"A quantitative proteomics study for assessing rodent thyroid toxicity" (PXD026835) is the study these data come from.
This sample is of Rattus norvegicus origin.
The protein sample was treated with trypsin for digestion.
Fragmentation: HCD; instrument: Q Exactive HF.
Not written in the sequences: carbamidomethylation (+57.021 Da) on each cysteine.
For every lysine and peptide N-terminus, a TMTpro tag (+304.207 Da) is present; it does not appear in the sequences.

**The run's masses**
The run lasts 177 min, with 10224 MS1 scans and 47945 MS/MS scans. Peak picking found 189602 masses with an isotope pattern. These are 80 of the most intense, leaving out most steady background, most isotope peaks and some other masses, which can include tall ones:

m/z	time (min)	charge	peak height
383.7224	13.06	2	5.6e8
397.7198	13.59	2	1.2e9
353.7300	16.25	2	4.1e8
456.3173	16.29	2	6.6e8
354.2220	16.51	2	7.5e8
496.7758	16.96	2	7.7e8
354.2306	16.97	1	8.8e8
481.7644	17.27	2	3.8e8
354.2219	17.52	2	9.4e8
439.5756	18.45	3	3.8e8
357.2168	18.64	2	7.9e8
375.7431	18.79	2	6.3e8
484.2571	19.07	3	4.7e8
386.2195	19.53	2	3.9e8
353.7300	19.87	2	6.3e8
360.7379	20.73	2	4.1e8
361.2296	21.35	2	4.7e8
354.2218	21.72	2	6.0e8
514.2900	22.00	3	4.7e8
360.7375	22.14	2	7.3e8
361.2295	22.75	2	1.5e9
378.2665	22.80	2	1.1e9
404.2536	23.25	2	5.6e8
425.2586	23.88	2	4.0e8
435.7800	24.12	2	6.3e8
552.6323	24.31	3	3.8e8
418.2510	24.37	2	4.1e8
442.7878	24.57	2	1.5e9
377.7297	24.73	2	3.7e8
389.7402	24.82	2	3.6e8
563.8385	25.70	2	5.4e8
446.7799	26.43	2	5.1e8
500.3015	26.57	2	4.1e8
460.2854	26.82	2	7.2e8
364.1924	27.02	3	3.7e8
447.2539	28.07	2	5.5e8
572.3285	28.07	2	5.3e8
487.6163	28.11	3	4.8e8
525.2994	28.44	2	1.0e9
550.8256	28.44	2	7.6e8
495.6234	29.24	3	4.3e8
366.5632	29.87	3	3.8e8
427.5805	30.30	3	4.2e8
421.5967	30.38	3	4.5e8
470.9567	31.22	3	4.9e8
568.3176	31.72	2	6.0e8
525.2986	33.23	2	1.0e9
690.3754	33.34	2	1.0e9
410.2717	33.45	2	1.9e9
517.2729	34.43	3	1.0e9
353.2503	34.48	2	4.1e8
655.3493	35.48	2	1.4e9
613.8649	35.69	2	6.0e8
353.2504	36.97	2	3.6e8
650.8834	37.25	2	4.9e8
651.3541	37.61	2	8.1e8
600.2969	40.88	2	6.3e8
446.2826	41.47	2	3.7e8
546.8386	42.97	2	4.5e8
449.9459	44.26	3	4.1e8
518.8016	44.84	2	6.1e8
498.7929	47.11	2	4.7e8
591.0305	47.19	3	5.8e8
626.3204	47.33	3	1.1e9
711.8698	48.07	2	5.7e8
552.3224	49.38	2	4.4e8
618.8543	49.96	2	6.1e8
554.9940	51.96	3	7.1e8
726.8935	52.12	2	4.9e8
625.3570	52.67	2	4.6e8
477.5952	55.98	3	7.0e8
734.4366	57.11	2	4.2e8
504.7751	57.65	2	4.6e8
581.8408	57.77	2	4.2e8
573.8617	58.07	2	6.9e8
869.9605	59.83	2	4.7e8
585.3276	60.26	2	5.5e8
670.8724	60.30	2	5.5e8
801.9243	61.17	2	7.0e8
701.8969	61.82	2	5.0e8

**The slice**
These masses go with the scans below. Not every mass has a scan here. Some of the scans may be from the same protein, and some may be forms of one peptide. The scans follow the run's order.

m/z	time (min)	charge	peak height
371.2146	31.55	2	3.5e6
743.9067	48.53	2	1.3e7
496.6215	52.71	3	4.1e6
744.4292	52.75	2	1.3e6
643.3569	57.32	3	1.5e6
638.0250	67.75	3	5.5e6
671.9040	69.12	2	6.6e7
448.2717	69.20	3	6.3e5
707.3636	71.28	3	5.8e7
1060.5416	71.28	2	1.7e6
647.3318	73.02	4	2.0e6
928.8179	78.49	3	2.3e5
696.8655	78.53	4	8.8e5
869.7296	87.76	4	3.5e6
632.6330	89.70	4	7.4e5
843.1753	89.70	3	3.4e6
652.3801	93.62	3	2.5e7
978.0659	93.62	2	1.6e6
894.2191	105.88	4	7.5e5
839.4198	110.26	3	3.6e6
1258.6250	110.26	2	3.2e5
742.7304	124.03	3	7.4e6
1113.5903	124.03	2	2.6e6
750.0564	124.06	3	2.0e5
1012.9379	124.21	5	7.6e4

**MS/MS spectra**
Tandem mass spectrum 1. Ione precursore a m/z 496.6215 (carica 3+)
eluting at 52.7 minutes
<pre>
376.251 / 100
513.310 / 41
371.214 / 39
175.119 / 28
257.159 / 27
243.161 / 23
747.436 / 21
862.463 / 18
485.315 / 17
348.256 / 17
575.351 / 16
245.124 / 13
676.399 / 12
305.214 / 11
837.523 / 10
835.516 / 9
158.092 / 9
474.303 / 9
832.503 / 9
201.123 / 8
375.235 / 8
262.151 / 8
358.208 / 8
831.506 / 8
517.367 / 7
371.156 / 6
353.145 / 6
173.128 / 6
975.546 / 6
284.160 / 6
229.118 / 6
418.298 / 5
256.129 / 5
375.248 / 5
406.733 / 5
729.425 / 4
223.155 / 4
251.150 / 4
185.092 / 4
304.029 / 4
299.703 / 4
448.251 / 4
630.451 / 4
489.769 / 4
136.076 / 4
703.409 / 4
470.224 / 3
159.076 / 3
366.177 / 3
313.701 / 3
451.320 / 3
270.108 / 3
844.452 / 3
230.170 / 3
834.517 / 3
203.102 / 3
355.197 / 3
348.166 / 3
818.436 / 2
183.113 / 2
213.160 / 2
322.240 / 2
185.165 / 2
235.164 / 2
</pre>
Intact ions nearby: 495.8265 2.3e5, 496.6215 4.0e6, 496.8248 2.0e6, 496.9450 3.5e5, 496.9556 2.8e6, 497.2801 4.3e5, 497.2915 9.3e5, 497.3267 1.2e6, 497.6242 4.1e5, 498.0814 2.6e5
Putative IDs:
1. AHLDATTVLSR [firm]
From: ATP synthase F(1) complex catalytic subunit beta, mitochondrial (Atp5f1b, P10719)
Assigned peaks:
<pre>
376.251 / 100 "b1+"
513.310 / 41 "b2+"
371.214 / 39 "b4++"
175.119 / 28 "y1+"
257.159 / 27 "b2++"
243.161 / 23 "none"
747.436 / 21 "y7+"
862.463 / 18 "y8+"
485.315 / 17 "a2+"
348.256 / 17 "a1+"
575.351 / 16 "y5+"
245.124 / 13 "y2-NH3+"
676.399 / 12 "y6+"
305.214 / 11 "whole tag"
837.523 / 10 "none"
835.516 / 9 "none"
158.092 / 9 "y1-NH3+"
474.303 / 9 "y4+"
832.503 / 9 "none"
201.123 / 8 "int. TV"
375.235 / 8 "y3+"
262.151 / 8 "y2+"
358.208 / 8 "y3-NH3+"
831.506 / 8 "none"
517.367 / 7 "none"
371.156 / 6 "none"
353.145 / 6 "none"
173.128 / 6 "int. TV-CO"
975.546 / 6 "y9+"
284.160 / 6 "none"
229.118 / 6 "int. LD"
418.298 / 5 "none"
256.129 / 5 "none"
375.248 / 5 "none"
406.733 / 5 "b5++"
729.425 / 4 "y7-H2O+"
223.155 / 4 "int. HL-CO"
251.150 / 4 "int. HL"
185.092 / 4 "int. TT-H2O"
304.029 / 4 "none"
299.703 / 4 "none"
448.251 / 4 "b6-H2O++"
630.451 / 4 "none"
489.769 / 4 "none"
136.076 / 4 "none"
703.409 / 4 "none"
470.224 / 3 "none"
159.076 / 3 "none"
366.177 / 3 "int. HLD"
313.701 / 3 "b3++"
451.320 / 3 "none"
270.108 / 3 "none"
844.452 / 3 "y8-H2O+"
230.170 / 3 "none"
834.517 / 3 "none"
203.102 / 3 "int. TT"
355.197 / 3 "none"
348.166 / 3 "none"
818.436 / 2 "none"
183.113 / 2 "int. TV-H2O"
213.160 / 2 "int. VL"
322.240 / 2 "none"
185.165 / 2 "int. VL-CO"
235.164 / 2 "none"
</pre>

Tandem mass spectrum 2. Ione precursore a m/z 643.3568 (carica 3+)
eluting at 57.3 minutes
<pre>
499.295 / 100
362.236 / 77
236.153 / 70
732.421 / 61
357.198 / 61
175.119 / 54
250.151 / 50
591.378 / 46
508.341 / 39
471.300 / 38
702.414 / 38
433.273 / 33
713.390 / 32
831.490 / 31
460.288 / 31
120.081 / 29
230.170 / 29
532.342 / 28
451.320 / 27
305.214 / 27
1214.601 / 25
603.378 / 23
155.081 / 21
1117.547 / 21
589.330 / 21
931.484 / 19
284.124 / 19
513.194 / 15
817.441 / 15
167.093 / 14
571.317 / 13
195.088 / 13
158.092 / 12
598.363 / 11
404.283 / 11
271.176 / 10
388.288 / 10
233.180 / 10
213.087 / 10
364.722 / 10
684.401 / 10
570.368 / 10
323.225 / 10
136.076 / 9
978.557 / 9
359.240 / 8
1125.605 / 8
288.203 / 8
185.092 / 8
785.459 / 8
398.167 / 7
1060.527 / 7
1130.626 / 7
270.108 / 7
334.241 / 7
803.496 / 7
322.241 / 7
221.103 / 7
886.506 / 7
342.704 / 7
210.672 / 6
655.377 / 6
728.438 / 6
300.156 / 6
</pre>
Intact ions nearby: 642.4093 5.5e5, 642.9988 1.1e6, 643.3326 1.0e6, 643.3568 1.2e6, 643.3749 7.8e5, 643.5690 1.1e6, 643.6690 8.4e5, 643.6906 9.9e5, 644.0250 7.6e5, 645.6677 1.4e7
Putative IDs:
1. QVAEVFTGHM[Oxidation]GK [firm]
From: ATP synthase F(1) complex catalytic subunit beta, mitochondrial (Atp5f1b, P10719)
Assigned peaks:
<pre>
499.295 / 100 "none"
362.236 / 77 "none"
236.153 / 70 "none"
732.421 / 61 "b4+"
357.198 / 61 "none"
175.119 / 54 "none"
250.151 / 50 "none"
591.378 / 46 "y3-CH4SO+"
508.341 / 39 "y2+"
471.300 / 38 "none"
702.414 / 38 "none"
433.273 / 33 "b1+"
713.390 / 32 "none"
831.490 / 31 "b5+"
460.288 / 31 "none"
120.081 / 29 "Imm-F"
230.170 / 29 "none"
532.342 / 28 "b2+"
451.320 / 27 "y1+"
305.214 / 27 "whole tag"
1214.601 / 25 "none"
603.378 / 23 "b3+"
155.081 / 21 "none"
1117.547 / 21 "none"
589.330 / 21 "none"
931.484 / 19 "none"
284.124 / 19 "none"
513.194 / 15 "none"
817.441 / 15 "none"
167.093 / 14 "none"
571.317 / 13 "none"
195.088 / 13 "none"
158.092 / 12 "none"
598.363 / 11 "none"
404.283 / 11 "none"
271.176 / 10 "none"
388.288 / 10 "none"
233.180 / 10 "none"
213.087 / 10 "none"
364.722 / 10 "none"
684.401 / 10 "none"
570.368 / 10 "none"
323.225 / 10 "none"
136.076 / 9 "none"
978.557 / 9 "b6+"
359.240 / 8 "none"
1125.605 / 8 "none"
288.203 / 8 "none"
185.092 / 8 "none"
785.459 / 8 "y5-CH4SO+"
398.167 / 7 "none"
1060.527 / 7 "none"
1130.626 / 7 "none"
270.108 / 7 "none"
334.241 / 7 "none"
803.496 / 7 "a5+"
322.241 / 7 "none"
221.103 / 7 "none"
886.506 / 7 "y6-CH4SO+"
342.704 / 7 "none"
210.672 / 6 "none"
655.377 / 6 "y3+"
728.438 / 6 "y4-CH4SO+"
300.156 / 6 "int. VAE"
</pre>

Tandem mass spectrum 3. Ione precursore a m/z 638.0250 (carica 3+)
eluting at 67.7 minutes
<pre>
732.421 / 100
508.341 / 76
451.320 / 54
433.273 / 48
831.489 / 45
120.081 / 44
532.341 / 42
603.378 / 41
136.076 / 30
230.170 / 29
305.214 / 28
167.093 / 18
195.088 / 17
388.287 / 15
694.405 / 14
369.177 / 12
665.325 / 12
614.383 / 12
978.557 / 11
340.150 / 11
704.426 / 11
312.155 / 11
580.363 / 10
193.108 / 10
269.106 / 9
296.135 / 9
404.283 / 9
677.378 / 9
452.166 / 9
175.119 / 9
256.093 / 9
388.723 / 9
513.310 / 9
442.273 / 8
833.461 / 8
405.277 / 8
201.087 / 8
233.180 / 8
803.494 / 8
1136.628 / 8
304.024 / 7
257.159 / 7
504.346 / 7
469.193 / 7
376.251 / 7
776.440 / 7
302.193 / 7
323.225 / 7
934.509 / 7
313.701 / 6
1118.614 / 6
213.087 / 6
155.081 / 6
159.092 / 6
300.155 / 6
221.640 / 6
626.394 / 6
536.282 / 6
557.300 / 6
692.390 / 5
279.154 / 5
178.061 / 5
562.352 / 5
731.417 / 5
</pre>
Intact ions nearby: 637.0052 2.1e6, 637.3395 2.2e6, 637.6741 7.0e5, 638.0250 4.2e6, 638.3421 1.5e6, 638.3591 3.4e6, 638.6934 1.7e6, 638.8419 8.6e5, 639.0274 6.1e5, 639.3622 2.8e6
Compared with scan 2, this peptide measures about 16.00 Da lighter. Recurring here: scan 2's b1+, b2+, b3+, b4+, b5+, b6+, y1+ and y2+.
Putative IDs:
1. QVAEVFTGHMGK [firm]
From: ATP synthase F(1) complex catalytic subunit beta, mitochondrial (Atp5f1b, P10719)
Assigned peaks:
<pre>
732.421 / 100 "b4+"
508.341 / 76 "y2+"
451.320 / 54 "y1+"
433.273 / 48 "b1+"
831.489 / 45 "b5+"
120.081 / 44 "Imm-F"
532.341 / 42 "b2+"
603.378 / 41 "b3+"
136.076 / 30 "none"
230.170 / 29 "none"
305.214 / 28 "whole tag"
167.093 / 18 "int. GH-CO"
195.088 / 17 "int. GH"
388.287 / 15 "none"
694.405 / 14 "none"
369.177 / 12 "none"
665.325 / 12 "none"
614.383 / 12 "none"
978.557 / 11 "b6+"
340.150 / 11 "none"
704.426 / 11 "a4+"
312.155 / 11 "none"
580.363 / 10 "none"
193.108 / 10 "none"
269.106 / 9 "int. HM"
296.135 / 9 "int. TGH"
404.283 / 9 "none"
677.378 / 9 "none"
452.166 / 9 "none"
175.119 / 9 "none"
256.093 / 9 "none"
388.723 / 9 "y4++"
513.310 / 9 "none"
442.273 / 8 "none"
833.461 / 8 "y5+"
405.277 / 8 "a1+"
201.087 / 8 "int. AE"
233.180 / 8 "none"
803.494 / 8 "a5+"
1136.628 / 8 "b8+"
304.024 / 7 "none"
257.159 / 7 "none"
504.346 / 7 "a2+"
469.193 / 7 "none"
376.251 / 7 "none"
776.440 / 7 "y4+"
302.193 / 7 "none"
323.225 / 7 "none"
934.509 / 7 "y6+"
313.701 / 6 "none"
1118.614 / 6 "b8-H2O+"
213.087 / 6 "none"
155.081 / 6 "none"
159.092 / 6 "none"
300.155 / 6 "int. VAE"
221.640 / 6 "none"
626.394 / 6 "none"
536.282 / 6 "none"
557.300 / 6 "none"
692.390 / 5 "none"
279.154 / 5 "none"
178.061 / 5 "none"
562.352 / 5 "none"
731.417 / 5 "none"
</pre>

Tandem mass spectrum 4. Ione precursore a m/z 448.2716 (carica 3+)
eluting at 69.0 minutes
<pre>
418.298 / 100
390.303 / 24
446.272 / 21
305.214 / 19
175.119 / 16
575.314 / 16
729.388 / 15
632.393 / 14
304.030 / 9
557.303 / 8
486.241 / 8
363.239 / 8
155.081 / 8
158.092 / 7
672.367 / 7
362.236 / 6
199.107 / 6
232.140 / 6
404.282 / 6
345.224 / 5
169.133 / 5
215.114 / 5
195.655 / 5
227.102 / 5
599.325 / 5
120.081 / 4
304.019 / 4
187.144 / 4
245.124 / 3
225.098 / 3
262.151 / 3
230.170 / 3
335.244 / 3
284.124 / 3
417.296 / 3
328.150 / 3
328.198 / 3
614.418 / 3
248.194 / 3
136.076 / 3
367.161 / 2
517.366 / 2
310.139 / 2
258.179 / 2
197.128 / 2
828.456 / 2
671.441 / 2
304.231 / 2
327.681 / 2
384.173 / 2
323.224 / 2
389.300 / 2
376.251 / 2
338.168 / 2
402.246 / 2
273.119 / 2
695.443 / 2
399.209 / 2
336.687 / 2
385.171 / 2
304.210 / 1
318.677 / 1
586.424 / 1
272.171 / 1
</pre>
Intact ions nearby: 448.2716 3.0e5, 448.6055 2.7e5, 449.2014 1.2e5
Putative IDs:
1. IPVGPETLGR [firm]
From: ATP synthase F(1) complex catalytic subunit beta, mitochondrial (Atp5f1b, P10719)
Assigned peaks:
<pre>
418.298 / 100 "b1+"
390.303 / 24 "a1+"
446.272 / 21 "y4+"
305.214 / 19 "whole tag"
175.119 / 16 "y1+"
575.314 / 16 "y5+"
729.388 / 15 "y7+"
632.393 / 14 "none"
304.030 / 9 "none"
557.303 / 8 "y5-H2O+"
486.241 / 8 "none"
363.239 / 8 "none"
155.081 / 8 "int. GP"
158.092 / 7 "y1-NH3+"
672.367 / 7 "y6+"
362.236 / 6 "none"
199.107 / 6 "int. PE-CO"
232.140 / 6 "y2+"
404.282 / 6 "none"
345.224 / 5 "y3+"
169.133 / 5 "int. PV-CO"
215.114 / 5 "y2-NH3+"
195.655 / 5 "none"
227.102 / 5 "int. PE"
599.325 / 5 "none"
120.081 / 4 "none"
304.019 / 4 "none"
187.144 / 4 "none"
245.124 / 3 "none"
225.098 / 3 "none"
262.151 / 3 "none"
230.170 / 3 "none"
335.244 / 3 "none"
284.124 / 3 "int. GPE"
417.296 / 3 "none"
328.150 / 3 "int. PET"
328.198 / 3 "y3-NH3+"
614.418 / 3 "b3+"
248.194 / 3 "none"
136.076 / 3 "none"
367.161 / 2 "none"
517.366 / 2 "none"
310.139 / 2 "int. PET-H2O"
258.179 / 2 "none"
197.128 / 2 "int. PV"
828.456 / 2 "y8+"
671.441 / 2 "b4+"
304.231 / 2 "none"
327.681 / 2 "y6-H2O++"
384.173 / 2 "none"
323.224 / 2 "none"
389.300 / 2 "none"
376.251 / 2 "none"
338.168 / 2 "none"
402.246 / 2 "none"
273.119 / 2 "none"
695.443 / 2 "none"
399.209 / 2 "none"
336.687 / 2 "y6++"
385.171 / 2 "int. GPET"
304.210 / 1 "none"
318.677 / 1 "none"
586.424 / 1 "a3+"
272.171 / 1 "none"
</pre>

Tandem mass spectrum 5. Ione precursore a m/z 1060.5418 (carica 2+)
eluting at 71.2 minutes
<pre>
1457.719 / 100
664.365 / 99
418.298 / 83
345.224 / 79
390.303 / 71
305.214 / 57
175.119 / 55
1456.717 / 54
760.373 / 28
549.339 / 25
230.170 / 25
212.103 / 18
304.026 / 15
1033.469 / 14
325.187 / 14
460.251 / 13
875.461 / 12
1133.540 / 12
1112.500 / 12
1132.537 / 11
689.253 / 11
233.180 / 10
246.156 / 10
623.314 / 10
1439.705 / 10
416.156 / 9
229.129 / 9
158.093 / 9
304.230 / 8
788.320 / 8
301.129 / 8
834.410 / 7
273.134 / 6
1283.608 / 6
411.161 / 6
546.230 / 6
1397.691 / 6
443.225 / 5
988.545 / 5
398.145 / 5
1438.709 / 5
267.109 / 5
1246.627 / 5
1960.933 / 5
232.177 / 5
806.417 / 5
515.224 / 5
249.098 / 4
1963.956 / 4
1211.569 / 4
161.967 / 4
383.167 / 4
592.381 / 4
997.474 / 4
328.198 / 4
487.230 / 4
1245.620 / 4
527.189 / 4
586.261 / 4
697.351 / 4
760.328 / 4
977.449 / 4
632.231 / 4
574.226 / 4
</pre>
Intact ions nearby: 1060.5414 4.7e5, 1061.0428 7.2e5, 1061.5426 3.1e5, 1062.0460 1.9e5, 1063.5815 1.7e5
Putative IDs:
1. IMDPNIVGSEHYDVAR [firm]
From: ATP synthase F(1) complex catalytic subunit beta, mitochondrial (Atp5f1b, P10719)
Assigned peaks:
<pre>
1457.719 / 100 "none"
664.365 / 99 "b3+"
418.298 / 83 "b1+"
345.224 / 79 "y3+"
390.303 / 71 "a1+"
305.214 / 57 "whole tag"
175.119 / 55 "y1+"
1456.717 / 54 "y13+"
760.373 / 28 "y6+"
549.339 / 25 "b2+"
230.170 / 25 "none"
212.103 / 18 "int. PN"
304.026 / 15 "none"
1033.469 / 14 "y9+"
325.187 / 14 "int. PNI"
460.251 / 13 "y4+"
875.461 / 12 "b5+"
1133.540 / 12 "y10+ isotope"
1112.500 / 12 "none"
1132.537 / 11 "y10+"
689.253 / 11 "none"
233.180 / 10 "none"
246.156 / 10 "y2+"
623.314 / 10 "y5+"
1439.705 / 10 "none"
416.156 / 9 "int. HYD"
229.129 / 9 "y2-NH3+"
158.093 / 9 "y1-NH3+"
304.230 / 8 "none"
788.320 / 8 "none"
301.129 / 8 "int. HY"
834.410 / 7 "none"
273.134 / 6 "int. HY-CO"
1283.608 / 6 "none"
411.161 / 6 "int. GSEH"
546.230 / 6 "none"
1397.691 / 6 "none"
443.225 / 5 "y4-NH3+"
988.545 / 5 "b6+"
398.145 / 5 "none"
1438.709 / 5 "y13-H2O+"
267.109 / 5 "int. EH"
1246.627 / 5 "y11+ isotope"
1960.933 / 5 "none"
232.177 / 5 "none"
806.417 / 5 "none"
515.224 / 5 "int. HYDV"
249.098 / 4 "int. EH-H2O"
1963.956 / 4 "none"
1211.569 / 4 "none"
161.967 / 4 "none"
383.167 / 4 "none"
592.381 / 4 "none"
997.474 / 4 "none"
328.198 / 4 "y3-NH3+"
487.230 / 4 "none"
1245.620 / 4 "y11+"
527.189 / 4 "none"
586.261 / 4 "none"
697.351 / 4 "none"
760.328 / 4 "none"
977.449 / 4 "none"
632.231 / 4 "none"
574.226 / 4 "none"
</pre>

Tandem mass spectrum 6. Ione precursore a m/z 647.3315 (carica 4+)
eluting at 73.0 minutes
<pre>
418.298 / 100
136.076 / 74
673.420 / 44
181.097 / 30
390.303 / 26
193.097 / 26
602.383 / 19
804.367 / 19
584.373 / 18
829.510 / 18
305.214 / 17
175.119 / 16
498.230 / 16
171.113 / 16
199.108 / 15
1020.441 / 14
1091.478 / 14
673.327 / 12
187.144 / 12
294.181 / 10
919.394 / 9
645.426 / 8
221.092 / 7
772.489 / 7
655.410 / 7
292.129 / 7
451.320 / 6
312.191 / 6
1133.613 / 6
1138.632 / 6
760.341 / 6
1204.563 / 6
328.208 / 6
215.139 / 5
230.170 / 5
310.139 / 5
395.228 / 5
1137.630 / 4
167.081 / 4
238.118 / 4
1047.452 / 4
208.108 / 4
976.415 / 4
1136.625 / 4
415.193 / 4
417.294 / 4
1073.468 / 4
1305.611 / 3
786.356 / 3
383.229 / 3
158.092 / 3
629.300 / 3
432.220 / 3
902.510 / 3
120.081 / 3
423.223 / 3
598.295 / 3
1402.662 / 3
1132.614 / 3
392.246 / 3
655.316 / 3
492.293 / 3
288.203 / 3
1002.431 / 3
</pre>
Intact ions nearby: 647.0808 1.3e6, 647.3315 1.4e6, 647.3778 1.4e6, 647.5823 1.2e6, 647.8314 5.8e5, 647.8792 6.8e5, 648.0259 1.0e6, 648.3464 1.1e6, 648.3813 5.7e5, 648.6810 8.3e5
Putative IDs:
1. IPSAVGYQPTLATDM[Oxidation]GTMQER [tentative]
2. IPSAVGYQPTLATDMGTM[Oxidation]QER [speculative]
Positional isomers that this scan does not fully resolve.
From: ATP synthase F(1) complex catalytic subunit beta, mitochondrial (Atp5f1b, P10719), if the peptide is right
Assigned peaks for the first candidate:
<pre>
418.298 / 100 "b1+"
136.076 / 74 "Imm-Y"
673.420 / 44 "b4+"
181.097 / 30 "int. PT-H2O"
390.303 / 26 "a1+"
193.097 / 26 "int. GY-CO"
602.383 / 19 "b3+"
804.367 / 19 "y7-CH4SO+"
584.373 / 18 "b3-H2O+"
829.510 / 18 "b6+"
305.214 / 17 "whole tag"
175.119 / 16 "y1+"
498.230 / 16 "none"
171.113 / 16 "int. AV"
199.108 / 15 "int. PT"
1020.441 / 14 "y9-CH4SO+"
1091.478 / 14 "y10-CH4SO+"
673.327 / 12 "none"
187.144 / 12 "int. TL-CO"
294.181 / 10 "int. PTL-H2O"
919.394 / 9 "y8-CH4SO+"
645.426 / 8 "a4+"
221.092 / 7 "int. GY"
772.489 / 7 "b5+"
655.410 / 7 "b4-H2O+"
292.129 / 7 "int. YQ"
451.320 / 6 "none"
312.191 / 6 "int. PTL"
1133.613 / 6 "none"
1138.632 / 6 "none"
760.341 / 6 "none"
1204.563 / 6 "y11-CH4SO+"
328.208 / 6 "none"
215.139 / 5 "int. TL"
230.170 / 5 "none"
310.139 / 5 "none"
395.228 / 5 "none"
1137.630 / 4 "none"
167.081 / 4 "none"
238.118 / 4 "none"
1047.452 / 4 "none"
208.108 / 4 "none"
976.415 / 4 "none"
1136.625 / 4 "none"
415.193 / 4 "y3-NH3+"
417.294 / 4 "none"
1073.468 / 4 "none"
1305.611 / 3 "y12-CH4SO+"
786.356 / 3 "none"
383.229 / 3 "int. PTLA"
158.092 / 3 "y1-NH3+"
629.300 / 3 "none"
432.220 / 3 "y3+"
902.510 / 3 "none"
120.081 / 3 "none"
423.223 / 3 "none"
598.295 / 3 "none"
1402.662 / 3 "y13-CH4SO+"
1132.614 / 3 "none"
392.246 / 3 "none"
655.316 / 3 "none"
492.293 / 3 "none"
288.203 / 3 "none"
1002.431 / 3 "none"
</pre>

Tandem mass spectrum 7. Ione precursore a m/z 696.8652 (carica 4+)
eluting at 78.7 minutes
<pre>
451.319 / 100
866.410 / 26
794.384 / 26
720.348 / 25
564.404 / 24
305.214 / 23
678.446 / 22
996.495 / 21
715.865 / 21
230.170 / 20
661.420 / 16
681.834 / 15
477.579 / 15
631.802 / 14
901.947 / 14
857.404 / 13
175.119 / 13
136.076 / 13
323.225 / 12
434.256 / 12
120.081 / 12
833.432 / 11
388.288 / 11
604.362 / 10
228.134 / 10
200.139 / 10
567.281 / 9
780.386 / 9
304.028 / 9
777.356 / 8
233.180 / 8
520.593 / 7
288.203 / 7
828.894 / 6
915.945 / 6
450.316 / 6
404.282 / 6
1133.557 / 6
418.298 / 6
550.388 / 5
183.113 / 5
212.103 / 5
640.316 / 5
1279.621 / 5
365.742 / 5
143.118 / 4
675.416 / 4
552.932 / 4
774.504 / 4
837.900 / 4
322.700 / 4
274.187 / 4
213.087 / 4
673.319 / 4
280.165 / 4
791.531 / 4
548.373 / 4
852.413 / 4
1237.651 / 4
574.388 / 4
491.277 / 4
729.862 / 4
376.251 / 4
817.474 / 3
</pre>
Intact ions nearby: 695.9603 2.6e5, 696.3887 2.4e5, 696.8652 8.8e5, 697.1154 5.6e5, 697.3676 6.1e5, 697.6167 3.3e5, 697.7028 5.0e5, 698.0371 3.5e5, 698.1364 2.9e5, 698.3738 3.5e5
Putative IDs:
1. EGNDLYHEMIESGVINLKD [good]
From: ATP synthase F(1) complex catalytic subunit beta, mitochondrial (Atp5f1b, P10719)
Assigned peaks:
<pre>
451.319 / 100 "none"
866.410 / 26 "none"
794.384 / 26 "none"
720.348 / 25 "b4+"
564.404 / 24 "none"
305.214 / 23 "whole tag"
678.446 / 22 "none"
996.495 / 21 "b6+"
715.865 / 21 "none"
230.170 / 20 "none"
661.420 / 16 "y3-H2O+"
681.834 / 15 "none"
477.579 / 15 "none"
631.802 / 14 "b8++"
901.947 / 14 "none"
857.404 / 13 "none"
175.119 / 13 "none"
136.076 / 13 "Imm-Y"
323.225 / 12 "none"
434.256 / 12 "b1+"
120.081 / 12 "none"
833.432 / 11 "b5+"
388.288 / 11 "none"
604.362 / 10 "none"
228.134 / 10 "none"
200.139 / 10 "none"
567.281 / 9 "b7++"
780.386 / 9 "none"
304.028 / 9 "none"
777.356 / 8 "none"
233.180 / 8 "none"
520.593 / 7 "none"
288.203 / 7 "none"
828.894 / 6 "none"
915.945 / 6 "none"
450.316 / 6 "none"
404.282 / 6 "none"
1133.557 / 6 "b7+"
418.298 / 6 "none"
550.388 / 5 "none"
183.113 / 5 "none"
212.103 / 5 "none"
640.316 / 5 "none"
1279.621 / 5 "none"
365.742 / 5 "none"
143.118 / 4 "none"
675.416 / 4 "none"
552.932 / 4 "none"
774.504 / 4 "none"
837.900 / 4 "none"
322.700 / 4 "none"
274.187 / 4 "none"
213.087 / 4 "none"
673.319 / 4 "none"
280.165 / 4 "none"
791.531 / 4 "none"
548.373 / 4 "none"
852.413 / 4 "none"
1237.651 / 4 "none"
574.388 / 4 "none"
491.277 / 4 "b2+"
729.862 / 4 "none"
376.251 / 4 "none"
817.474 / 3 "none"
</pre>

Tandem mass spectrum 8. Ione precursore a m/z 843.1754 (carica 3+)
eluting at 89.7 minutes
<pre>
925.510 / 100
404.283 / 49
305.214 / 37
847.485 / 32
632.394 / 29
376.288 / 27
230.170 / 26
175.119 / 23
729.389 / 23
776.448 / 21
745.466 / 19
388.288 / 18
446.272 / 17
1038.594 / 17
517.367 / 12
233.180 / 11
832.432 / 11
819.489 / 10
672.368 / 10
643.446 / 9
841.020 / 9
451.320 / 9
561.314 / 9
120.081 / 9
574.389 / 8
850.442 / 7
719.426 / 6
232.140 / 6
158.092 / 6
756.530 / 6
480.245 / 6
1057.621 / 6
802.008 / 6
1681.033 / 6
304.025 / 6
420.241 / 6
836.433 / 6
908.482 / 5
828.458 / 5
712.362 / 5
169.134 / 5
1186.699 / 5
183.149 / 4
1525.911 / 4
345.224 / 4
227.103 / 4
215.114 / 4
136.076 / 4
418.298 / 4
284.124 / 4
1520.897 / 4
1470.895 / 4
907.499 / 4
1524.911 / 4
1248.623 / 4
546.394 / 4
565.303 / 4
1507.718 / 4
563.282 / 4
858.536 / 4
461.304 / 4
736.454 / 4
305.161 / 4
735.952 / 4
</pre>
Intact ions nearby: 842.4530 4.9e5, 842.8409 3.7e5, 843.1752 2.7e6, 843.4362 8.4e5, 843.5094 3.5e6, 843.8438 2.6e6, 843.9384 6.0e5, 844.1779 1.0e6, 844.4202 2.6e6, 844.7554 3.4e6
Relative to scan 4, this peptide measures about 1184.71 Da heavier. Shared peaks include that scan's y1+, y2+, y3+, y4+, y6+, y7+ and y8+.
Putative IDs:
1. VLDSGAPIKIPVGPETLGR [firm]
From: ATP synthase F(1) complex catalytic subunit beta, mitochondrial (Atp5f1b, P10719)
Assigned peaks:
<pre>
925.510 / 100 "y9+"
404.283 / 49 "b1+"
305.214 / 37 "whole tag"
847.485 / 32 "b6+"
632.394 / 29 "b3+"
376.288 / 27 "a1+"
230.170 / 26 "none"
175.119 / 23 "y1+"
729.389 / 23 "y7+"
776.448 / 21 "b5+"
745.466 / 19 "b9++"
388.288 / 18 "none"
446.272 / 17 "y4+"
1038.594 / 17 "y10+"
517.367 / 12 "b2+"
233.180 / 11 "none"
832.432 / 11 "none"
819.489 / 10 "a6+"
672.368 / 10 "y6+"
643.446 / 9 "int. PIK"
841.020 / 9 "y13++"
451.320 / 9 "none"
561.314 / 9 "none"
120.081 / 9 "none"
574.389 / 8 "none"
850.442 / 7 "none"
719.426 / 6 "b4+"
232.140 / 6 "y2+"
158.092 / 6 "y1-NH3+"
756.530 / 6 "int. PIKI"
480.245 / 6 "int. PVGPE"
1057.621 / 6 "b8+"
802.008 / 6 "b10++"
1681.033 / 6 "y13+"
304.025 / 6 "none"
420.241 / 6 "none"
836.433 / 6 "none"
908.482 / 5 "y9-NH3+"
828.458 / 5 "y8+"
712.362 / 5 "y7-NH3+"
169.134 / 5 "none"
1186.699 / 5 "none"
183.149 / 4 "none"
1525.911 / 4 "none"
345.224 / 4 "y3+"
227.103 / 4 "int. PE"
215.114 / 4 "y2-NH3+"
136.076 / 4 "none"
418.298 / 4 "none"
284.124 / 4 "int. GPE"
1520.897 / 4 "none"
1470.895 / 4 "y11+"
907.499 / 4 "y9-H2O+"
1524.911 / 4 "none"
1248.623 / 4 "none"
546.394 / 4 "int. IK"
565.303 / 4 "none"
1507.718 / 4 "none"
563.282 / 4 "none"
858.536 / 4 "none"
461.304 / 4 "none"
736.454 / 4 "b9-H2O++"
305.161 / 4 "none"
735.952 / 4 "y11++"
</pre>

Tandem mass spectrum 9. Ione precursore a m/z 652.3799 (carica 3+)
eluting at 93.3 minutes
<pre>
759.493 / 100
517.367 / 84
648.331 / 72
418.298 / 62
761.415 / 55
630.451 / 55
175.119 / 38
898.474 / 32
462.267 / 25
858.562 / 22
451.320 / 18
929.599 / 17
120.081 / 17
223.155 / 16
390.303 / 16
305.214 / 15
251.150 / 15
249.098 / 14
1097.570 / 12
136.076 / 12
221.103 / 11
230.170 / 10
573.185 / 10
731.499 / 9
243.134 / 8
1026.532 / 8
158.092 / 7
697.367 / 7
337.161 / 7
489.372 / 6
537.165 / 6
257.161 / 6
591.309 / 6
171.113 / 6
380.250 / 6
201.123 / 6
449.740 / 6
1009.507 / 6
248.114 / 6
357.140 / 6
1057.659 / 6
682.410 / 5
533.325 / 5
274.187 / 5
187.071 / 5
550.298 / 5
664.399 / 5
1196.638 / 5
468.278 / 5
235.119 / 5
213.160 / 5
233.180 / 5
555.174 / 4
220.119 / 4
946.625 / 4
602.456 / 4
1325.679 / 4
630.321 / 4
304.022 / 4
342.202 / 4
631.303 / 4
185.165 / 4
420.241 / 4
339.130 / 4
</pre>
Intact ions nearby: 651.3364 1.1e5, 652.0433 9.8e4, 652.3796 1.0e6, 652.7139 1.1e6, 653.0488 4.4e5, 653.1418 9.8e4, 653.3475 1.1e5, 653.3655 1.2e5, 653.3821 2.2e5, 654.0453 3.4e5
Putative IDs:
1. LVLEVAQHLGESTVR [firm]
From: ATP synthase F(1) complex catalytic subunit beta, mitochondrial (Atp5f1b, P10719)
Assigned peaks:
<pre>
759.493 / 100 "b4+"
517.367 / 84 "b2+"
648.331 / 72 "y6+"
418.298 / 62 "b1+"
761.415 / 55 "y7+"
630.451 / 55 "b3+"
175.119 / 38 "y1+"
898.474 / 32 "y8+"
462.267 / 25 "y4+"
858.562 / 22 "b5+"
451.320 / 18 "none"
929.599 / 17 "b6+"
120.081 / 17 "none"
223.155 / 16 "int. HL-CO"
390.303 / 16 "a1+"
305.214 / 15 "whole tag"
251.150 / 15 "int. HL"
249.098 / 14 "none"
1097.570 / 12 "y10+"
136.076 / 12 "none"
221.103 / 11 "none"
230.170 / 10 "none"
573.185 / 10 "none"
731.499 / 9 "a4+"
243.134 / 8 "int. LE"
1026.532 / 8 "y9+"
158.092 / 7 "y1-NH3+"
697.367 / 7 "none"
337.161 / 7 "int. AQH"
489.372 / 6 "a2+"
537.165 / 6 "none"
257.161 / 6 "y2-NH3+"
591.309 / 6 "y5+"
171.113 / 6 "int. VA"
380.250 / 6 "none"
201.123 / 6 "int. TV"
449.740 / 6 "y8++"
1009.507 / 6 "y9-NH3+"
248.114 / 6 "none"
357.140 / 6 "none"
1057.659 / 6 "b7+"
682.410 / 5 "none"
533.325 / 5 "none"
274.187 / 5 "y2+"
187.071 / 5 "int. GE"
550.298 / 5 "none"
664.399 / 5 "none"
1196.638 / 5 "y11+"
468.278 / 5 "none"
235.119 / 5 "none"
213.160 / 5 "int. VL"
233.180 / 5 "none"
555.174 / 4 "none"
220.119 / 4 "none"
946.625 / 4 "none"
602.456 / 4 "a3+"
1325.679 / 4 "y12+"
630.321 / 4 "y6-H2O+"
304.022 / 4 "none"
342.202 / 4 "int. VLE"
631.303 / 4 "y6-NH3+"
185.165 / 4 "int. VL-CO"
420.241 / 4 "none"
339.130 / 4 "none"
</pre>

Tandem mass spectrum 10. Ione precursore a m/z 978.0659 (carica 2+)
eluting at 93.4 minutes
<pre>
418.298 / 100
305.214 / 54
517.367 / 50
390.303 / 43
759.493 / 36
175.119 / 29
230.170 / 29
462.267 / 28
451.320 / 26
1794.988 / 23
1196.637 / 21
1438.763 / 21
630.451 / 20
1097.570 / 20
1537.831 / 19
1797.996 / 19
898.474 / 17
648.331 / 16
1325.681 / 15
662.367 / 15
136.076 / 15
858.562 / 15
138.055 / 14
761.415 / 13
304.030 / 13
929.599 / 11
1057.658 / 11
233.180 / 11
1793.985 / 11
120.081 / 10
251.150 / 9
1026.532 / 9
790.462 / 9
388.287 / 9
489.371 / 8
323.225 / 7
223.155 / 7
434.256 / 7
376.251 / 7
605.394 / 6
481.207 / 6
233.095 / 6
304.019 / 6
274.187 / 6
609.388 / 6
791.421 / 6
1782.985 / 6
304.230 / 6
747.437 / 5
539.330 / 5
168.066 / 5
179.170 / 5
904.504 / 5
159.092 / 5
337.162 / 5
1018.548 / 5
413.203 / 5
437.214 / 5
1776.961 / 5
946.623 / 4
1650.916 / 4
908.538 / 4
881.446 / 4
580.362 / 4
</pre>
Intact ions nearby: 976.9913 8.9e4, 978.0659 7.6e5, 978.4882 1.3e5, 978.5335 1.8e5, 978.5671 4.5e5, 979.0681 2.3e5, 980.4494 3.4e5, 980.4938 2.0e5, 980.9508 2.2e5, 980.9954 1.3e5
The same neutral mass as scan 9, in a different charge state and at about the same time. The peaks in common include scan 9's y4+, y6+, y7+, y8+, y9+, y10+, y11+ and y12+.
Putative IDs:
1. LVLEVAQHLGESTVR [firm]
From: ATP synthase F(1) complex catalytic subunit beta, mitochondrial (Atp5f1b, P10719)
Assigned peaks:
<pre>
418.298 / 100 "b1+"
305.214 / 54 "whole tag"
517.367 / 50 "b2+"
390.303 / 43 "a1+"
759.493 / 36 "b4+"
175.119 / 29 "y1+"
230.170 / 29 "none"
462.267 / 28 "y4+"
451.320 / 26 "none"
1794.988 / 23 "none"
1196.637 / 21 "y11+"
1438.763 / 21 "y13+"
630.451 / 20 "b3+"
1097.570 / 20 "y10+"
1537.831 / 19 "y14+"
1797.996 / 19 "none"
898.474 / 17 "y8+"
648.331 / 16 "y6+"
1325.681 / 15 "y12+"
662.367 / 15 "none"
136.076 / 15 "none"
858.562 / 15 "b5+"
138.055 / 14 "none"
761.415 / 13 "y7+"
304.030 / 13 "none"
929.599 / 11 "b6+"
1057.658 / 11 "b7+"
233.180 / 11 "none"
1793.985 / 11 "none"
120.081 / 10 "none"
251.150 / 9 "int. HL"
1026.532 / 9 "y9+"
790.462 / 9 "none"
388.287 / 9 "none"
489.371 / 8 "a2+"
323.225 / 7 "none"
223.155 / 7 "int. HL-CO"
434.256 / 7 "none"
376.251 / 7 "none"
605.394 / 6 "none"
481.207 / 6 "none"
233.095 / 6 "none"
304.019 / 6 "none"
274.187 / 6 "y2+"
609.388 / 6 "none"
791.421 / 6 "none"
1782.985 / 6 "none"
304.230 / 6 "none"
747.437 / 5 "b11++"
539.330 / 5 "none"
168.066 / 5 "none"
179.170 / 5 "none"
904.504 / 5 "none"
159.092 / 5 "none"
337.162 / 5 "int. AQH"
1018.548 / 5 "none"
413.203 / 5 "none"
437.214 / 5 "int. HLGE"
1776.961 / 5 "none"
946.623 / 4 "none"
1650.916 / 4 "none"
908.538 / 4 "none"
881.446 / 4 "y8-NH3+"
580.362 / 4 "none"
</pre>

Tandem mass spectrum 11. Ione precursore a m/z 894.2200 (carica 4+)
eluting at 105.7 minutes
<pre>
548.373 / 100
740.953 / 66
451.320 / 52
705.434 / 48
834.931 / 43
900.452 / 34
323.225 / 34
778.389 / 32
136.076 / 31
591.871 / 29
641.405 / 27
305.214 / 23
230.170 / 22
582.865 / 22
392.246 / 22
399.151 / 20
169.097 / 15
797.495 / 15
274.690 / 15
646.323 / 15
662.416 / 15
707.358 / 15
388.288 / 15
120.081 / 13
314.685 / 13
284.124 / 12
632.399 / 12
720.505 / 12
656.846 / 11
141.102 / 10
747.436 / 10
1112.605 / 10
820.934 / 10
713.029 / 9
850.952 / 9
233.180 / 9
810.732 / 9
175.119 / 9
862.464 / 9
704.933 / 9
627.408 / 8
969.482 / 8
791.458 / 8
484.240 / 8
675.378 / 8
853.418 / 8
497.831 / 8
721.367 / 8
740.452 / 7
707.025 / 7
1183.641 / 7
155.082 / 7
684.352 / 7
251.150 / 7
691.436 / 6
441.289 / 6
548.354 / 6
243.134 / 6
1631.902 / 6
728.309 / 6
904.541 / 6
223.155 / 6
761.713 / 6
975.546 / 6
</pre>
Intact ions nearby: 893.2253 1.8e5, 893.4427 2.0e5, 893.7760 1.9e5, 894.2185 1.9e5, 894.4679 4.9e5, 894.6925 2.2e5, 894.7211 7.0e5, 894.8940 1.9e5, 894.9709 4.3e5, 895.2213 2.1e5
Compared with scan 1, the neutral mass is about 2086.01 Da heavier. Recurring here: that scan's y1+, y7+, y8+ and y9+.
Putative IDs:
1. VQAIYVPADDLTDPAPATTFAHLDATTVLSR [tentative]
From: ATP synthase F(1) complex catalytic subunit beta, mitochondrial (Atp5f1b, P10719), if the peptide is right
Assigned peaks:
<pre>
548.373 / 100 "none"
740.953 / 66 "none"
451.320 / 52 "none"
705.434 / 48 "none"
834.931 / 43 "none"
900.452 / 34 "none"
323.225 / 34 "none"
778.389 / 32 "none"
136.076 / 31 "Imm-Y"
591.871 / 29 "none"
641.405 / 27 "none"
305.214 / 23 "whole tag"
230.170 / 22 "none"
582.865 / 22 "none"
392.246 / 22 "none"
399.151 / 20 "none"
169.097 / 15 "none"
797.495 / 15 "none"
274.690 / 15 "none"
646.323 / 15 "none"
662.416 / 15 "none"
707.358 / 15 "none"
388.288 / 15 "none"
120.081 / 13 "Imm-F"
314.685 / 13 "none"
284.124 / 12 "none"
632.399 / 12 "none"
720.505 / 12 "none"
656.846 / 11 "none"
141.102 / 10 "none"
747.436 / 10 "y7+"
1112.605 / 10 "y10+"
820.934 / 10 "none"
713.029 / 9 "none"
850.952 / 9 "y16++"
233.180 / 9 "none"
810.732 / 9 "none"
175.119 / 9 "y1+"
862.464 / 9 "y8+"
704.933 / 9 "none"
627.408 / 8 "none"
969.482 / 8 "none"
791.458 / 8 "none"
484.240 / 8 "none"
675.378 / 8 "none"
853.418 / 8 "none"
497.831 / 8 "none"
721.367 / 8 "none"
740.452 / 7 "none"
707.025 / 7 "none"
1183.641 / 7 "y11+"
155.082 / 7 "none"
684.352 / 7 "none"
251.150 / 7 "none"
691.436 / 6 "none"
441.289 / 6 "none"
548.354 / 6 "none"
243.134 / 6 "none"
1631.902 / 6 "none"
728.309 / 6 "none"
904.541 / 6 "none"
223.155 / 6 "none"
761.713 / 6 "none"
975.546 / 6 "y9+"
</pre>

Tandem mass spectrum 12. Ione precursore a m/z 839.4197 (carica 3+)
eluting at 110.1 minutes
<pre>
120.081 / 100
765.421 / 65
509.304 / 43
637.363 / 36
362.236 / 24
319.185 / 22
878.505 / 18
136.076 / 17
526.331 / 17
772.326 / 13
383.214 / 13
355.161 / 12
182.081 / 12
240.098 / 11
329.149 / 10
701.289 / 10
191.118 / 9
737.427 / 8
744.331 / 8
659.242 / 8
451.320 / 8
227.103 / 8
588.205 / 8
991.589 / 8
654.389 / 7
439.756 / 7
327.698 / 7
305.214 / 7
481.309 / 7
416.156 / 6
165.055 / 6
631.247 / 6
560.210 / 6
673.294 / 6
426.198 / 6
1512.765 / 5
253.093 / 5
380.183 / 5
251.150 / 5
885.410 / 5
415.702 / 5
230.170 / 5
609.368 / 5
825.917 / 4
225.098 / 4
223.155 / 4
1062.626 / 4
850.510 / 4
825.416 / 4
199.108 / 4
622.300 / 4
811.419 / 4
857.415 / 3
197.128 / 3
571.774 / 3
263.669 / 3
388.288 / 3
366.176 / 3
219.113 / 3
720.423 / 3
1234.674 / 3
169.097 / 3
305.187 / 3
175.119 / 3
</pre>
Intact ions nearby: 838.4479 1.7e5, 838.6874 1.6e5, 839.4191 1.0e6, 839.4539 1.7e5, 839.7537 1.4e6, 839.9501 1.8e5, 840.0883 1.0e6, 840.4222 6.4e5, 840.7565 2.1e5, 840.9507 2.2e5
Putative IDs:
1. GFQQILAGDYDHLPEQAFY [firm]
From: ATP synthase F(1) complex catalytic subunit beta, mitochondrial (Atp5f1b, P10719)
Assigned peaks:
<pre>
120.081 / 100 "Imm-F"
765.421 / 65 "b4+"
509.304 / 43 "b2+"
637.363 / 36 "b3+"
362.236 / 24 "b1+"
319.185 / 22 "none"
878.505 / 18 "b5+"
136.076 / 17 "Imm-Y"
526.331 / 17 "none"
772.326 / 13 "none"
383.214 / 13 "none"
355.161 / 12 "int. PEQ"
182.081 / 12 "y1+"
240.098 / 11 "none"
329.149 / 10 "y2+"
701.289 / 10 "none"
191.118 / 9 "int. AF-CO"
737.427 / 8 "a4+"
744.331 / 8 "none"
659.242 / 8 "none"
451.320 / 8 "none"
227.103 / 8 "int. PE"
588.205 / 8 "none"
991.589 / 8 "b6+"
654.389 / 7 "none"
439.756 / 7 "none"
327.698 / 7 "none"
305.214 / 7 "whole tag"
481.309 / 7 "a2+"
416.156 / 6 "int. YDH"
165.055 / 6 "none"
631.247 / 6 "none"
560.210 / 6 "none"
673.294 / 6 "none"
426.198 / 6 "int. PEQA"
1512.765 / 5 "b11+"
253.093 / 5 "int. DH"
380.183 / 5 "none"
251.150 / 5 "int. HL"
885.410 / 5 "none"
415.702 / 5 "none"
230.170 / 5 "none"
609.368 / 5 "a3+"
825.917 / 4 "b12++ isotope"
225.098 / 4 "int. DH-CO"
223.155 / 4 "int. HL-CO"
1062.626 / 4 "b7+"
850.510 / 4 "a5+"
825.416 / 4 "b12++"
199.108 / 4 "int. PE-CO"
622.300 / 4 "none"
811.419 / 4 "none"
857.415 / 3 "none"
197.128 / 3 "none"
571.774 / 3 "none"
263.669 / 3 "none"
388.288 / 3 "none"
366.176 / 3 "int. DHL"
219.113 / 3 "int. AF"
720.423 / 3 "none"
1234.674 / 3 "b9+"
169.097 / 3 "none"
305.187 / 3 "none"
175.119 / 3 "none"
</pre>

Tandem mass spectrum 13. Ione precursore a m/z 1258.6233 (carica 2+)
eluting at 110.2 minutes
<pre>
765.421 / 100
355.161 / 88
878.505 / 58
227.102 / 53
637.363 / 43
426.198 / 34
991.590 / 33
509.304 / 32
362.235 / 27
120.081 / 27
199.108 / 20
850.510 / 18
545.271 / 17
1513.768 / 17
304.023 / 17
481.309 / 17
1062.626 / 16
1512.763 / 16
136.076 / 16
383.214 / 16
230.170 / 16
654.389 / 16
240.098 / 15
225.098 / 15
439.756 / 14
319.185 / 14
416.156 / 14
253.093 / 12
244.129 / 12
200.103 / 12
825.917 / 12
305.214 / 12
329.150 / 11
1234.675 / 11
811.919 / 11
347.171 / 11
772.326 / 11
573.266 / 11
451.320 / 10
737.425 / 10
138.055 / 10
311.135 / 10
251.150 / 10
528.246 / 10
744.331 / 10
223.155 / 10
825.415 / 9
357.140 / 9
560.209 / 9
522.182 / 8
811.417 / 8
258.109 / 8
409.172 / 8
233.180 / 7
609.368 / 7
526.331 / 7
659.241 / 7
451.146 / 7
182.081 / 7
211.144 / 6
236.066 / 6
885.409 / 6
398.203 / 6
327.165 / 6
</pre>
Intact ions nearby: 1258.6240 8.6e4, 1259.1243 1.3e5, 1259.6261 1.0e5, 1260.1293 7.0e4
The same neutral mass as scan 12, in a different charge state and at about the same time. Shared peaks include scan 12's b5+, b6+, b7+, b9+, b11+, b12++, y1+ and y2+.
Putative IDs:
1. GFQQILAGDYDHLPEQAFY [firm]
From: ATP synthase F(1) complex catalytic subunit beta, mitochondrial (Atp5f1b, P10719)
Assigned peaks:
<pre>
765.421 / 100 "b4+"
355.161 / 88 "int. PEQ"
878.505 / 58 "b5+"
227.102 / 53 "none"
637.363 / 43 "b3+"
426.198 / 34 "int. PEQA"
991.590 / 33 "b6+"
509.304 / 32 "b2+"
362.235 / 27 "b1+"
120.081 / 27 "Imm-F"
199.108 / 20 "none"
850.510 / 18 "a5+"
545.271 / 17 "none"
1513.768 / 17 "b11+ isotope"
304.023 / 17 "none"
481.309 / 17 "a2+"
1062.626 / 16 "b7+"
1512.763 / 16 "b11+"
136.076 / 16 "Imm-Y"
383.214 / 16 "none"
230.170 / 16 "none"
654.389 / 16 "none"
240.098 / 15 "none"
225.098 / 15 "none"
439.756 / 14 "none"
319.185 / 14 "none"
416.156 / 14 "int. YDH"
253.093 / 12 "none"
244.129 / 12 "none"
200.103 / 12 "none"
825.917 / 12 "b12++ isotope"
305.214 / 12 "whole tag"
329.150 / 11 "y2+"
1234.675 / 11 "b9+"
811.919 / 11 "none"
347.171 / 11 "int. QAF"
772.326 / 11 "none"
573.266 / 11 "int. PEQAF"
451.320 / 10 "none"
737.425 / 10 "a4+"
138.055 / 10 "none"
311.135 / 10 "none"
251.150 / 10 "none"
528.246 / 10 "y4+"
744.331 / 10 "none"
223.155 / 10 "none"
825.415 / 9 "b12++"
357.140 / 9 "none"
560.209 / 9 "none"
522.182 / 8 "none"
811.417 / 8 "none"
258.109 / 8 "none"
409.172 / 8 "none"
233.180 / 7 "none"
609.368 / 7 "a3+"
526.331 / 7 "none"
659.241 / 7 "none"
451.146 / 7 "int. GDYD"
182.081 / 7 "y1+"
211.144 / 6 "none"
236.066 / 6 "none"
885.409 / 6 "none"
398.203 / 6 "none"
327.165 / 6 "none"
</pre>

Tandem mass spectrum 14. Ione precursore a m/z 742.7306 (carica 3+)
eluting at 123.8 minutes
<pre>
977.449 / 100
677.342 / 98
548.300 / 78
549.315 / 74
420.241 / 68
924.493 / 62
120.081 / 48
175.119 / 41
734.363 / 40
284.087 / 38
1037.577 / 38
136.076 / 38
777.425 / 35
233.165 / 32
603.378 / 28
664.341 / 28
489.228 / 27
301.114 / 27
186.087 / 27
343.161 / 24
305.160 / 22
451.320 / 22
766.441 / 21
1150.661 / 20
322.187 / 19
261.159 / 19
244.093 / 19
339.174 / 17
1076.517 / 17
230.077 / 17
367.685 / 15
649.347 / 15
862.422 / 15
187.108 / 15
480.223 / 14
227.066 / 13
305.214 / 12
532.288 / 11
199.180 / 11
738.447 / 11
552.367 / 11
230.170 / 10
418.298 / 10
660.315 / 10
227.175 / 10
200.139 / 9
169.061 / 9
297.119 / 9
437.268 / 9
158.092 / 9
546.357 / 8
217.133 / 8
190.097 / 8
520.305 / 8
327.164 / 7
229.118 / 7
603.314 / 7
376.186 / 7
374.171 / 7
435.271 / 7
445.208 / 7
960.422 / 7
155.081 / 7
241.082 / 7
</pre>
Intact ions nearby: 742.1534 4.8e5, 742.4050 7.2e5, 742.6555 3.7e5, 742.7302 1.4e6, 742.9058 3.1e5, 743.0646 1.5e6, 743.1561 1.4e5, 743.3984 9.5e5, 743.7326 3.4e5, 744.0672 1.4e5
Putative IDs:
1. DQEGQDVLLFIDNIFR [firm]
From: ATP synthase F(1) complex catalytic subunit beta, mitochondrial (Atp5f1b, P10719)
Assigned peaks:
<pre>
977.449 / 100 "b6+"
677.342 / 98 "b3+"
548.300 / 78 "b2+"
549.315 / 74 "y4+"
420.241 / 68 "b1+"
924.493 / 62 "y7+"
120.081 / 48 "Imm-F"
175.119 / 41 "y1+"
734.363 / 40 "b4+"
284.087 / 38 "none"
1037.577 / 38 "y8+"
136.076 / 38 "none"
777.425 / 35 "y6+"
233.165 / 32 "int. LF-CO"
603.378 / 28 "none"
664.341 / 28 "y5+"
489.228 / 27 "none"
301.114 / 27 "int. GQD"
186.087 / 27 "int. GQ"
343.161 / 24 "int. QDV"
305.160 / 22 "y2-NH3+"
451.320 / 22 "none"
766.441 / 21 "none"
1150.661 / 20 "y9+"
322.187 / 19 "y2+"
261.159 / 19 "int. LF"
244.093 / 19 "int. QD"
339.174 / 17 "none"
1076.517 / 17 "b7+"
230.077 / 17 "int. DN"
367.685 / 15 "none"
649.347 / 15 "a3+"
862.422 / 15 "b5+"
187.108 / 15 "none"
480.223 / 14 "none"
227.066 / 13 "none"
305.214 / 12 "whole tag"
532.288 / 11 "y4-NH3+"
199.180 / 11 "int. LL-CO"
738.447 / 11 "none"
552.367 / 11 "none"
230.170 / 10 "none"
418.298 / 10 "none"
660.315 / 10 "b3-NH3+"
227.175 / 10 "int. LL"
200.139 / 9 "none"
169.061 / 9 "none"
297.119 / 9 "none"
437.268 / 9 "none"
158.092 / 9 "y1-NH3+"
546.357 / 8 "none"
217.133 / 8 "none"
190.097 / 8 "none"
520.305 / 8 "a2+"
327.164 / 7 "none"
229.118 / 7 "int. ID"
603.314 / 7 "none"
376.186 / 7 "int. FID"
374.171 / 7 "none"
435.271 / 7 "y3+"
445.208 / 7 "none"
960.422 / 7 "b6-NH3+"
155.081 / 7 "none"
241.082 / 7 "none"
</pre>

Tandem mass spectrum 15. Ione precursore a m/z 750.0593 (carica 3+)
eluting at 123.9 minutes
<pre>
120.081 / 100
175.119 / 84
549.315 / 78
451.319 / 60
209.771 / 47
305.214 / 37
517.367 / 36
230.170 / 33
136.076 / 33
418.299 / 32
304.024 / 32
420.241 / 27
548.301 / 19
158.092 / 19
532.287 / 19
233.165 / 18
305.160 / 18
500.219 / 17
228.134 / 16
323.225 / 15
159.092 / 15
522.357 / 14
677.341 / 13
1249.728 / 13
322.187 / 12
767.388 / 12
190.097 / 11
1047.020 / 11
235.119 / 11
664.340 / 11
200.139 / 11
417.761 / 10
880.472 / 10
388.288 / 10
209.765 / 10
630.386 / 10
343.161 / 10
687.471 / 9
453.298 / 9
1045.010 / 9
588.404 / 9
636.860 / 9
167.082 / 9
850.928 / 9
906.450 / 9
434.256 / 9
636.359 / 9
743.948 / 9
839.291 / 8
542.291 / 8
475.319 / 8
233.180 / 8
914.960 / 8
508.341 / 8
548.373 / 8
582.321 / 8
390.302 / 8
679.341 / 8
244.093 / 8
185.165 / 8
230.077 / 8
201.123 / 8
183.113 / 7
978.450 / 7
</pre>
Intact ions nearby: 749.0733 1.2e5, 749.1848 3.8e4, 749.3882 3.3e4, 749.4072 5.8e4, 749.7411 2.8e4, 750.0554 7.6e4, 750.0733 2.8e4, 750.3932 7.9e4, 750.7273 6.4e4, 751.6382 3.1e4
Against scan 14, this peptide measures about 21.99 Da heavier. The peaks in common include scan 14's b1+, b2+, b3+, y1+, y2+, y4+ and y5+.
Putative IDs:
1. DQEGQDVLLFIDNIFR, carrying a sodium ion in place of a proton (+21.982 Da) at an undetermined site [good]
From: ATP synthase F(1) complex catalytic subunit beta, mitochondrial (Atp5f1b, P10719)
Assigned peaks:
<pre>
120.081 / 100 "Imm-F"
175.119 / 84 "y1+"
549.315 / 78 "y4+"
451.319 / 60 "none"
209.771 / 47 "none"
305.214 / 37 "whole tag"
517.367 / 36 "none"
230.170 / 33 "none"
136.076 / 33 "none"
418.299 / 32 "none"
304.024 / 32 "none"
420.241 / 27 "b1+"
548.301 / 19 "b2+"
158.092 / 19 "y1-NH3+"
532.287 / 19 "y4-NH3+"
233.165 / 18 "none"
305.160 / 18 "y2-NH3+"
500.219 / 17 "none"
228.134 / 16 "none"
323.225 / 15 "none"
159.092 / 15 "none"
522.357 / 14 "none"
677.341 / 13 "b3+"
1249.728 / 13 "y10+"
322.187 / 12 "y2+"
767.388 / 12 "none"
190.097 / 11 "none"
1047.020 / 11 "none"
235.119 / 11 "none"
664.340 / 11 "y5+"
200.139 / 11 "none"
417.761 / 10 "none"
880.472 / 10 "none"
388.288 / 10 "none"
209.765 / 10 "none"
630.386 / 10 "none"
343.161 / 10 "int. IDN"
687.471 / 9 "none"
453.298 / 9 "none"
1045.010 / 9 "none"
588.404 / 9 "none"
636.860 / 9 "none"
167.082 / 9 "none"
850.928 / 9 "y14++"
906.450 / 9 "y15-NH3++"
434.256 / 9 "none"
636.359 / 9 "none"
743.948 / 9 "none"
839.291 / 8 "none"
542.291 / 8 "none"
475.319 / 8 "none"
233.180 / 8 "none"
914.960 / 8 "y15++"
508.341 / 8 "none"
548.373 / 8 "none"
582.321 / 8 "none"
390.302 / 8 "none"
679.341 / 8 "none"
244.093 / 8 "none"
185.165 / 8 "none"
230.077 / 8 "none"
201.123 / 8 "none"
183.113 / 7 "none"
978.450 / 7 "none"
</pre>

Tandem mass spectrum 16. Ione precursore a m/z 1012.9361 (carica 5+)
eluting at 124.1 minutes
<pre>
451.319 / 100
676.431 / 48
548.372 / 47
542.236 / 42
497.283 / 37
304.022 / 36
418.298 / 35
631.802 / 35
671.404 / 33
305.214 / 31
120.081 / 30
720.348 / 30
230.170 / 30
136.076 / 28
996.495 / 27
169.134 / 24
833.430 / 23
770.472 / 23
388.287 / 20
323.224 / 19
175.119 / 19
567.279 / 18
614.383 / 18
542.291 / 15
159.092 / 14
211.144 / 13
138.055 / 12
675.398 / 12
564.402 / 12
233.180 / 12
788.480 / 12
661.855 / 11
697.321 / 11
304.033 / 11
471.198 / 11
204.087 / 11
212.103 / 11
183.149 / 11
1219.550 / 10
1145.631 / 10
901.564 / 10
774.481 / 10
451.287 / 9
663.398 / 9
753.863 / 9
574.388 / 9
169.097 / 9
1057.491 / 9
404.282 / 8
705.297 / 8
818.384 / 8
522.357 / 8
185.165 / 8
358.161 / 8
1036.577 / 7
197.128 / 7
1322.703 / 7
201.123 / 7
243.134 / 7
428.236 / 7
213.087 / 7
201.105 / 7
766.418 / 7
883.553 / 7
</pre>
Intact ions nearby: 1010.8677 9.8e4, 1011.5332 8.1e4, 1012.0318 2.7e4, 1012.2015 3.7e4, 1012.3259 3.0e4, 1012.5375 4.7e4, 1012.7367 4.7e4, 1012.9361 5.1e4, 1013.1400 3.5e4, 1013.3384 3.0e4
Putative IDs:
1. EGNDLYHEMIESGVINLKDATSKVALVYGQMNEPPGAR picked at isotope +2 [fair]
2. EGNDLYHEMIESGVIN[Deamidated]LKDATSKVALVYGQMNEPPGAR picked at isotope +1 [speculative]
A deamidated peptide is hard to tell from a heavier isotope of the unmodified one.
From: ATP synthase F(1) complex catalytic subunit beta, mitochondrial (Atp5f1b, P10719)
Assigned peaks for the first candidate:
<pre>
451.319 / 100 "none"
676.431 / 48 "none"
548.372 / 47 "none"
542.236 / 42 "none"
497.283 / 37 "y5+"
304.022 / 36 "none"
418.298 / 35 "none"
631.802 / 35 "b8++"
671.404 / 33 "none"
305.214 / 31 "whole tag"
120.081 / 30 "none"
720.348 / 30 "b4+"
230.170 / 30 "none"
136.076 / 28 "Imm-Y"
996.495 / 27 "b6+"
169.134 / 24 "none"
833.430 / 23 "b5+"
770.472 / 23 "none"
388.287 / 20 "none"
323.224 / 19 "none"
175.119 / 19 "y1+"
567.279 / 18 "b7++"
614.383 / 18 "none"
542.291 / 15 "none"
159.092 / 14 "none"
211.144 / 13 "none"
138.055 / 12 "none"
675.398 / 12 "none"
564.402 / 12 "none"
233.180 / 12 "none"
788.480 / 12 "none"
661.855 / 11 "none"
697.321 / 11 "b9++"
304.033 / 11 "none"
471.198 / 11 "none"
204.087 / 11 "none"
212.103 / 11 "none"
183.149 / 11 "none"
1219.550 / 10 "y11+"
1145.631 / 10 "none"
901.564 / 10 "none"
774.481 / 10 "none"
451.287 / 9 "none"
663.398 / 9 "none"
753.863 / 9 "b10++"
574.388 / 9 "none"
169.097 / 9 "none"
1057.491 / 9 "none"
404.282 / 8 "none"
705.297 / 8 "none"
818.384 / 8 "b11++"
522.357 / 8 "none"
185.165 / 8 "none"
358.161 / 8 "none"
1036.577 / 7 "none"
197.128 / 7 "none"
1322.703 / 7 "none"
201.123 / 7 "none"
243.134 / 7 "none"
428.236 / 7 "none"
213.087 / 7 "none"
201.105 / 7 "none"
766.418 / 7 "none"
883.553 / 7 "none"
</pre>

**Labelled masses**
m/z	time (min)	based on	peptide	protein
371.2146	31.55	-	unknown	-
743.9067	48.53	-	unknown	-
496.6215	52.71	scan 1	AHLDATTVLSR	Atp5f1b
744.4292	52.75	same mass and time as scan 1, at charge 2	AHLDATTVLSR	Atp5f1b
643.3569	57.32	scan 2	QVAEVFTGHM[Oxidation]GK	Atp5f1b
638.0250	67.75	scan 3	QVAEVFTGHMGK	Atp5f1b
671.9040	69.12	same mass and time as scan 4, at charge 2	IPVGPETLGR	Atp5f1b
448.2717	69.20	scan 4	IPVGPETLGR	Atp5f1b
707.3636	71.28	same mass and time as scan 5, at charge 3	IMDPNIVGSEHYDVAR	Atp5f1b
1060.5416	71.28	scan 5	IMDPNIVGSEHYDVAR	Atp5f1b
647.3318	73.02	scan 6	IPSAVGYQPTLATDM[Oxidation]GTMQER (uncertain)	Atp5f1b, if the peptide is right
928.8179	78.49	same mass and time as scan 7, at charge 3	EGNDLYHEMIESGVINLKD	Atp5f1b
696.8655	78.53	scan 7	EGNDLYHEMIESGVINLKD	Atp5f1b
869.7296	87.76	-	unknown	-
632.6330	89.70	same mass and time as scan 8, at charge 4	VLDSGAPIKIPVGPETLGR	Atp5f1b
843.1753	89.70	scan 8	VLDSGAPIKIPVGPETLGR	Atp5f1b
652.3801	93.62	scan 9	LVLEVAQHLGESTVR	Atp5f1b
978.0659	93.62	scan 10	LVLEVAQHLGESTVR	Atp5f1b
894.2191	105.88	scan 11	VQAIYVPADDLTDPAPATTFAHLDATTVLSR (uncertain)	Atp5f1b, if the peptide is right
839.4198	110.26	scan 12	GFQQILAGDYDHLPEQAFY	Atp5f1b
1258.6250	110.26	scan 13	GFQQILAGDYDHLPEQAFY	Atp5f1b
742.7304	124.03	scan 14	DQEGQDVLLFIDNIFR	Atp5f1b
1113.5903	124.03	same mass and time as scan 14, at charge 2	DQEGQDVLLFIDNIFR	Atp5f1b
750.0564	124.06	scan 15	DQEGQDVLLFIDNIFR, carrying a sodium ion in place of a proton (+21.982 Da) at an undetermined site	Atp5f1b
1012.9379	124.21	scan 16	EGNDLYHEMIESGVINLKDATSKVALVYGQMNEPPGAR picked at isotope +2 (uncertain)	Atp5f1b

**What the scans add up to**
- Scans 1, 2, 3, 4, 5, 7, 8, 9, 10, 12, 13, 14, 15 and 16: 10 peptides of ATP synthase F(1) complex catalytic subunit beta, mitochondrial (Atp5f1b, P10719). These scans cover residues 95-109, 125-143, 242-279, 295-310, 377-387, 407-422, 469-480 and 490-508 of its 529 residues. Scans 6 and 11 may belong here too.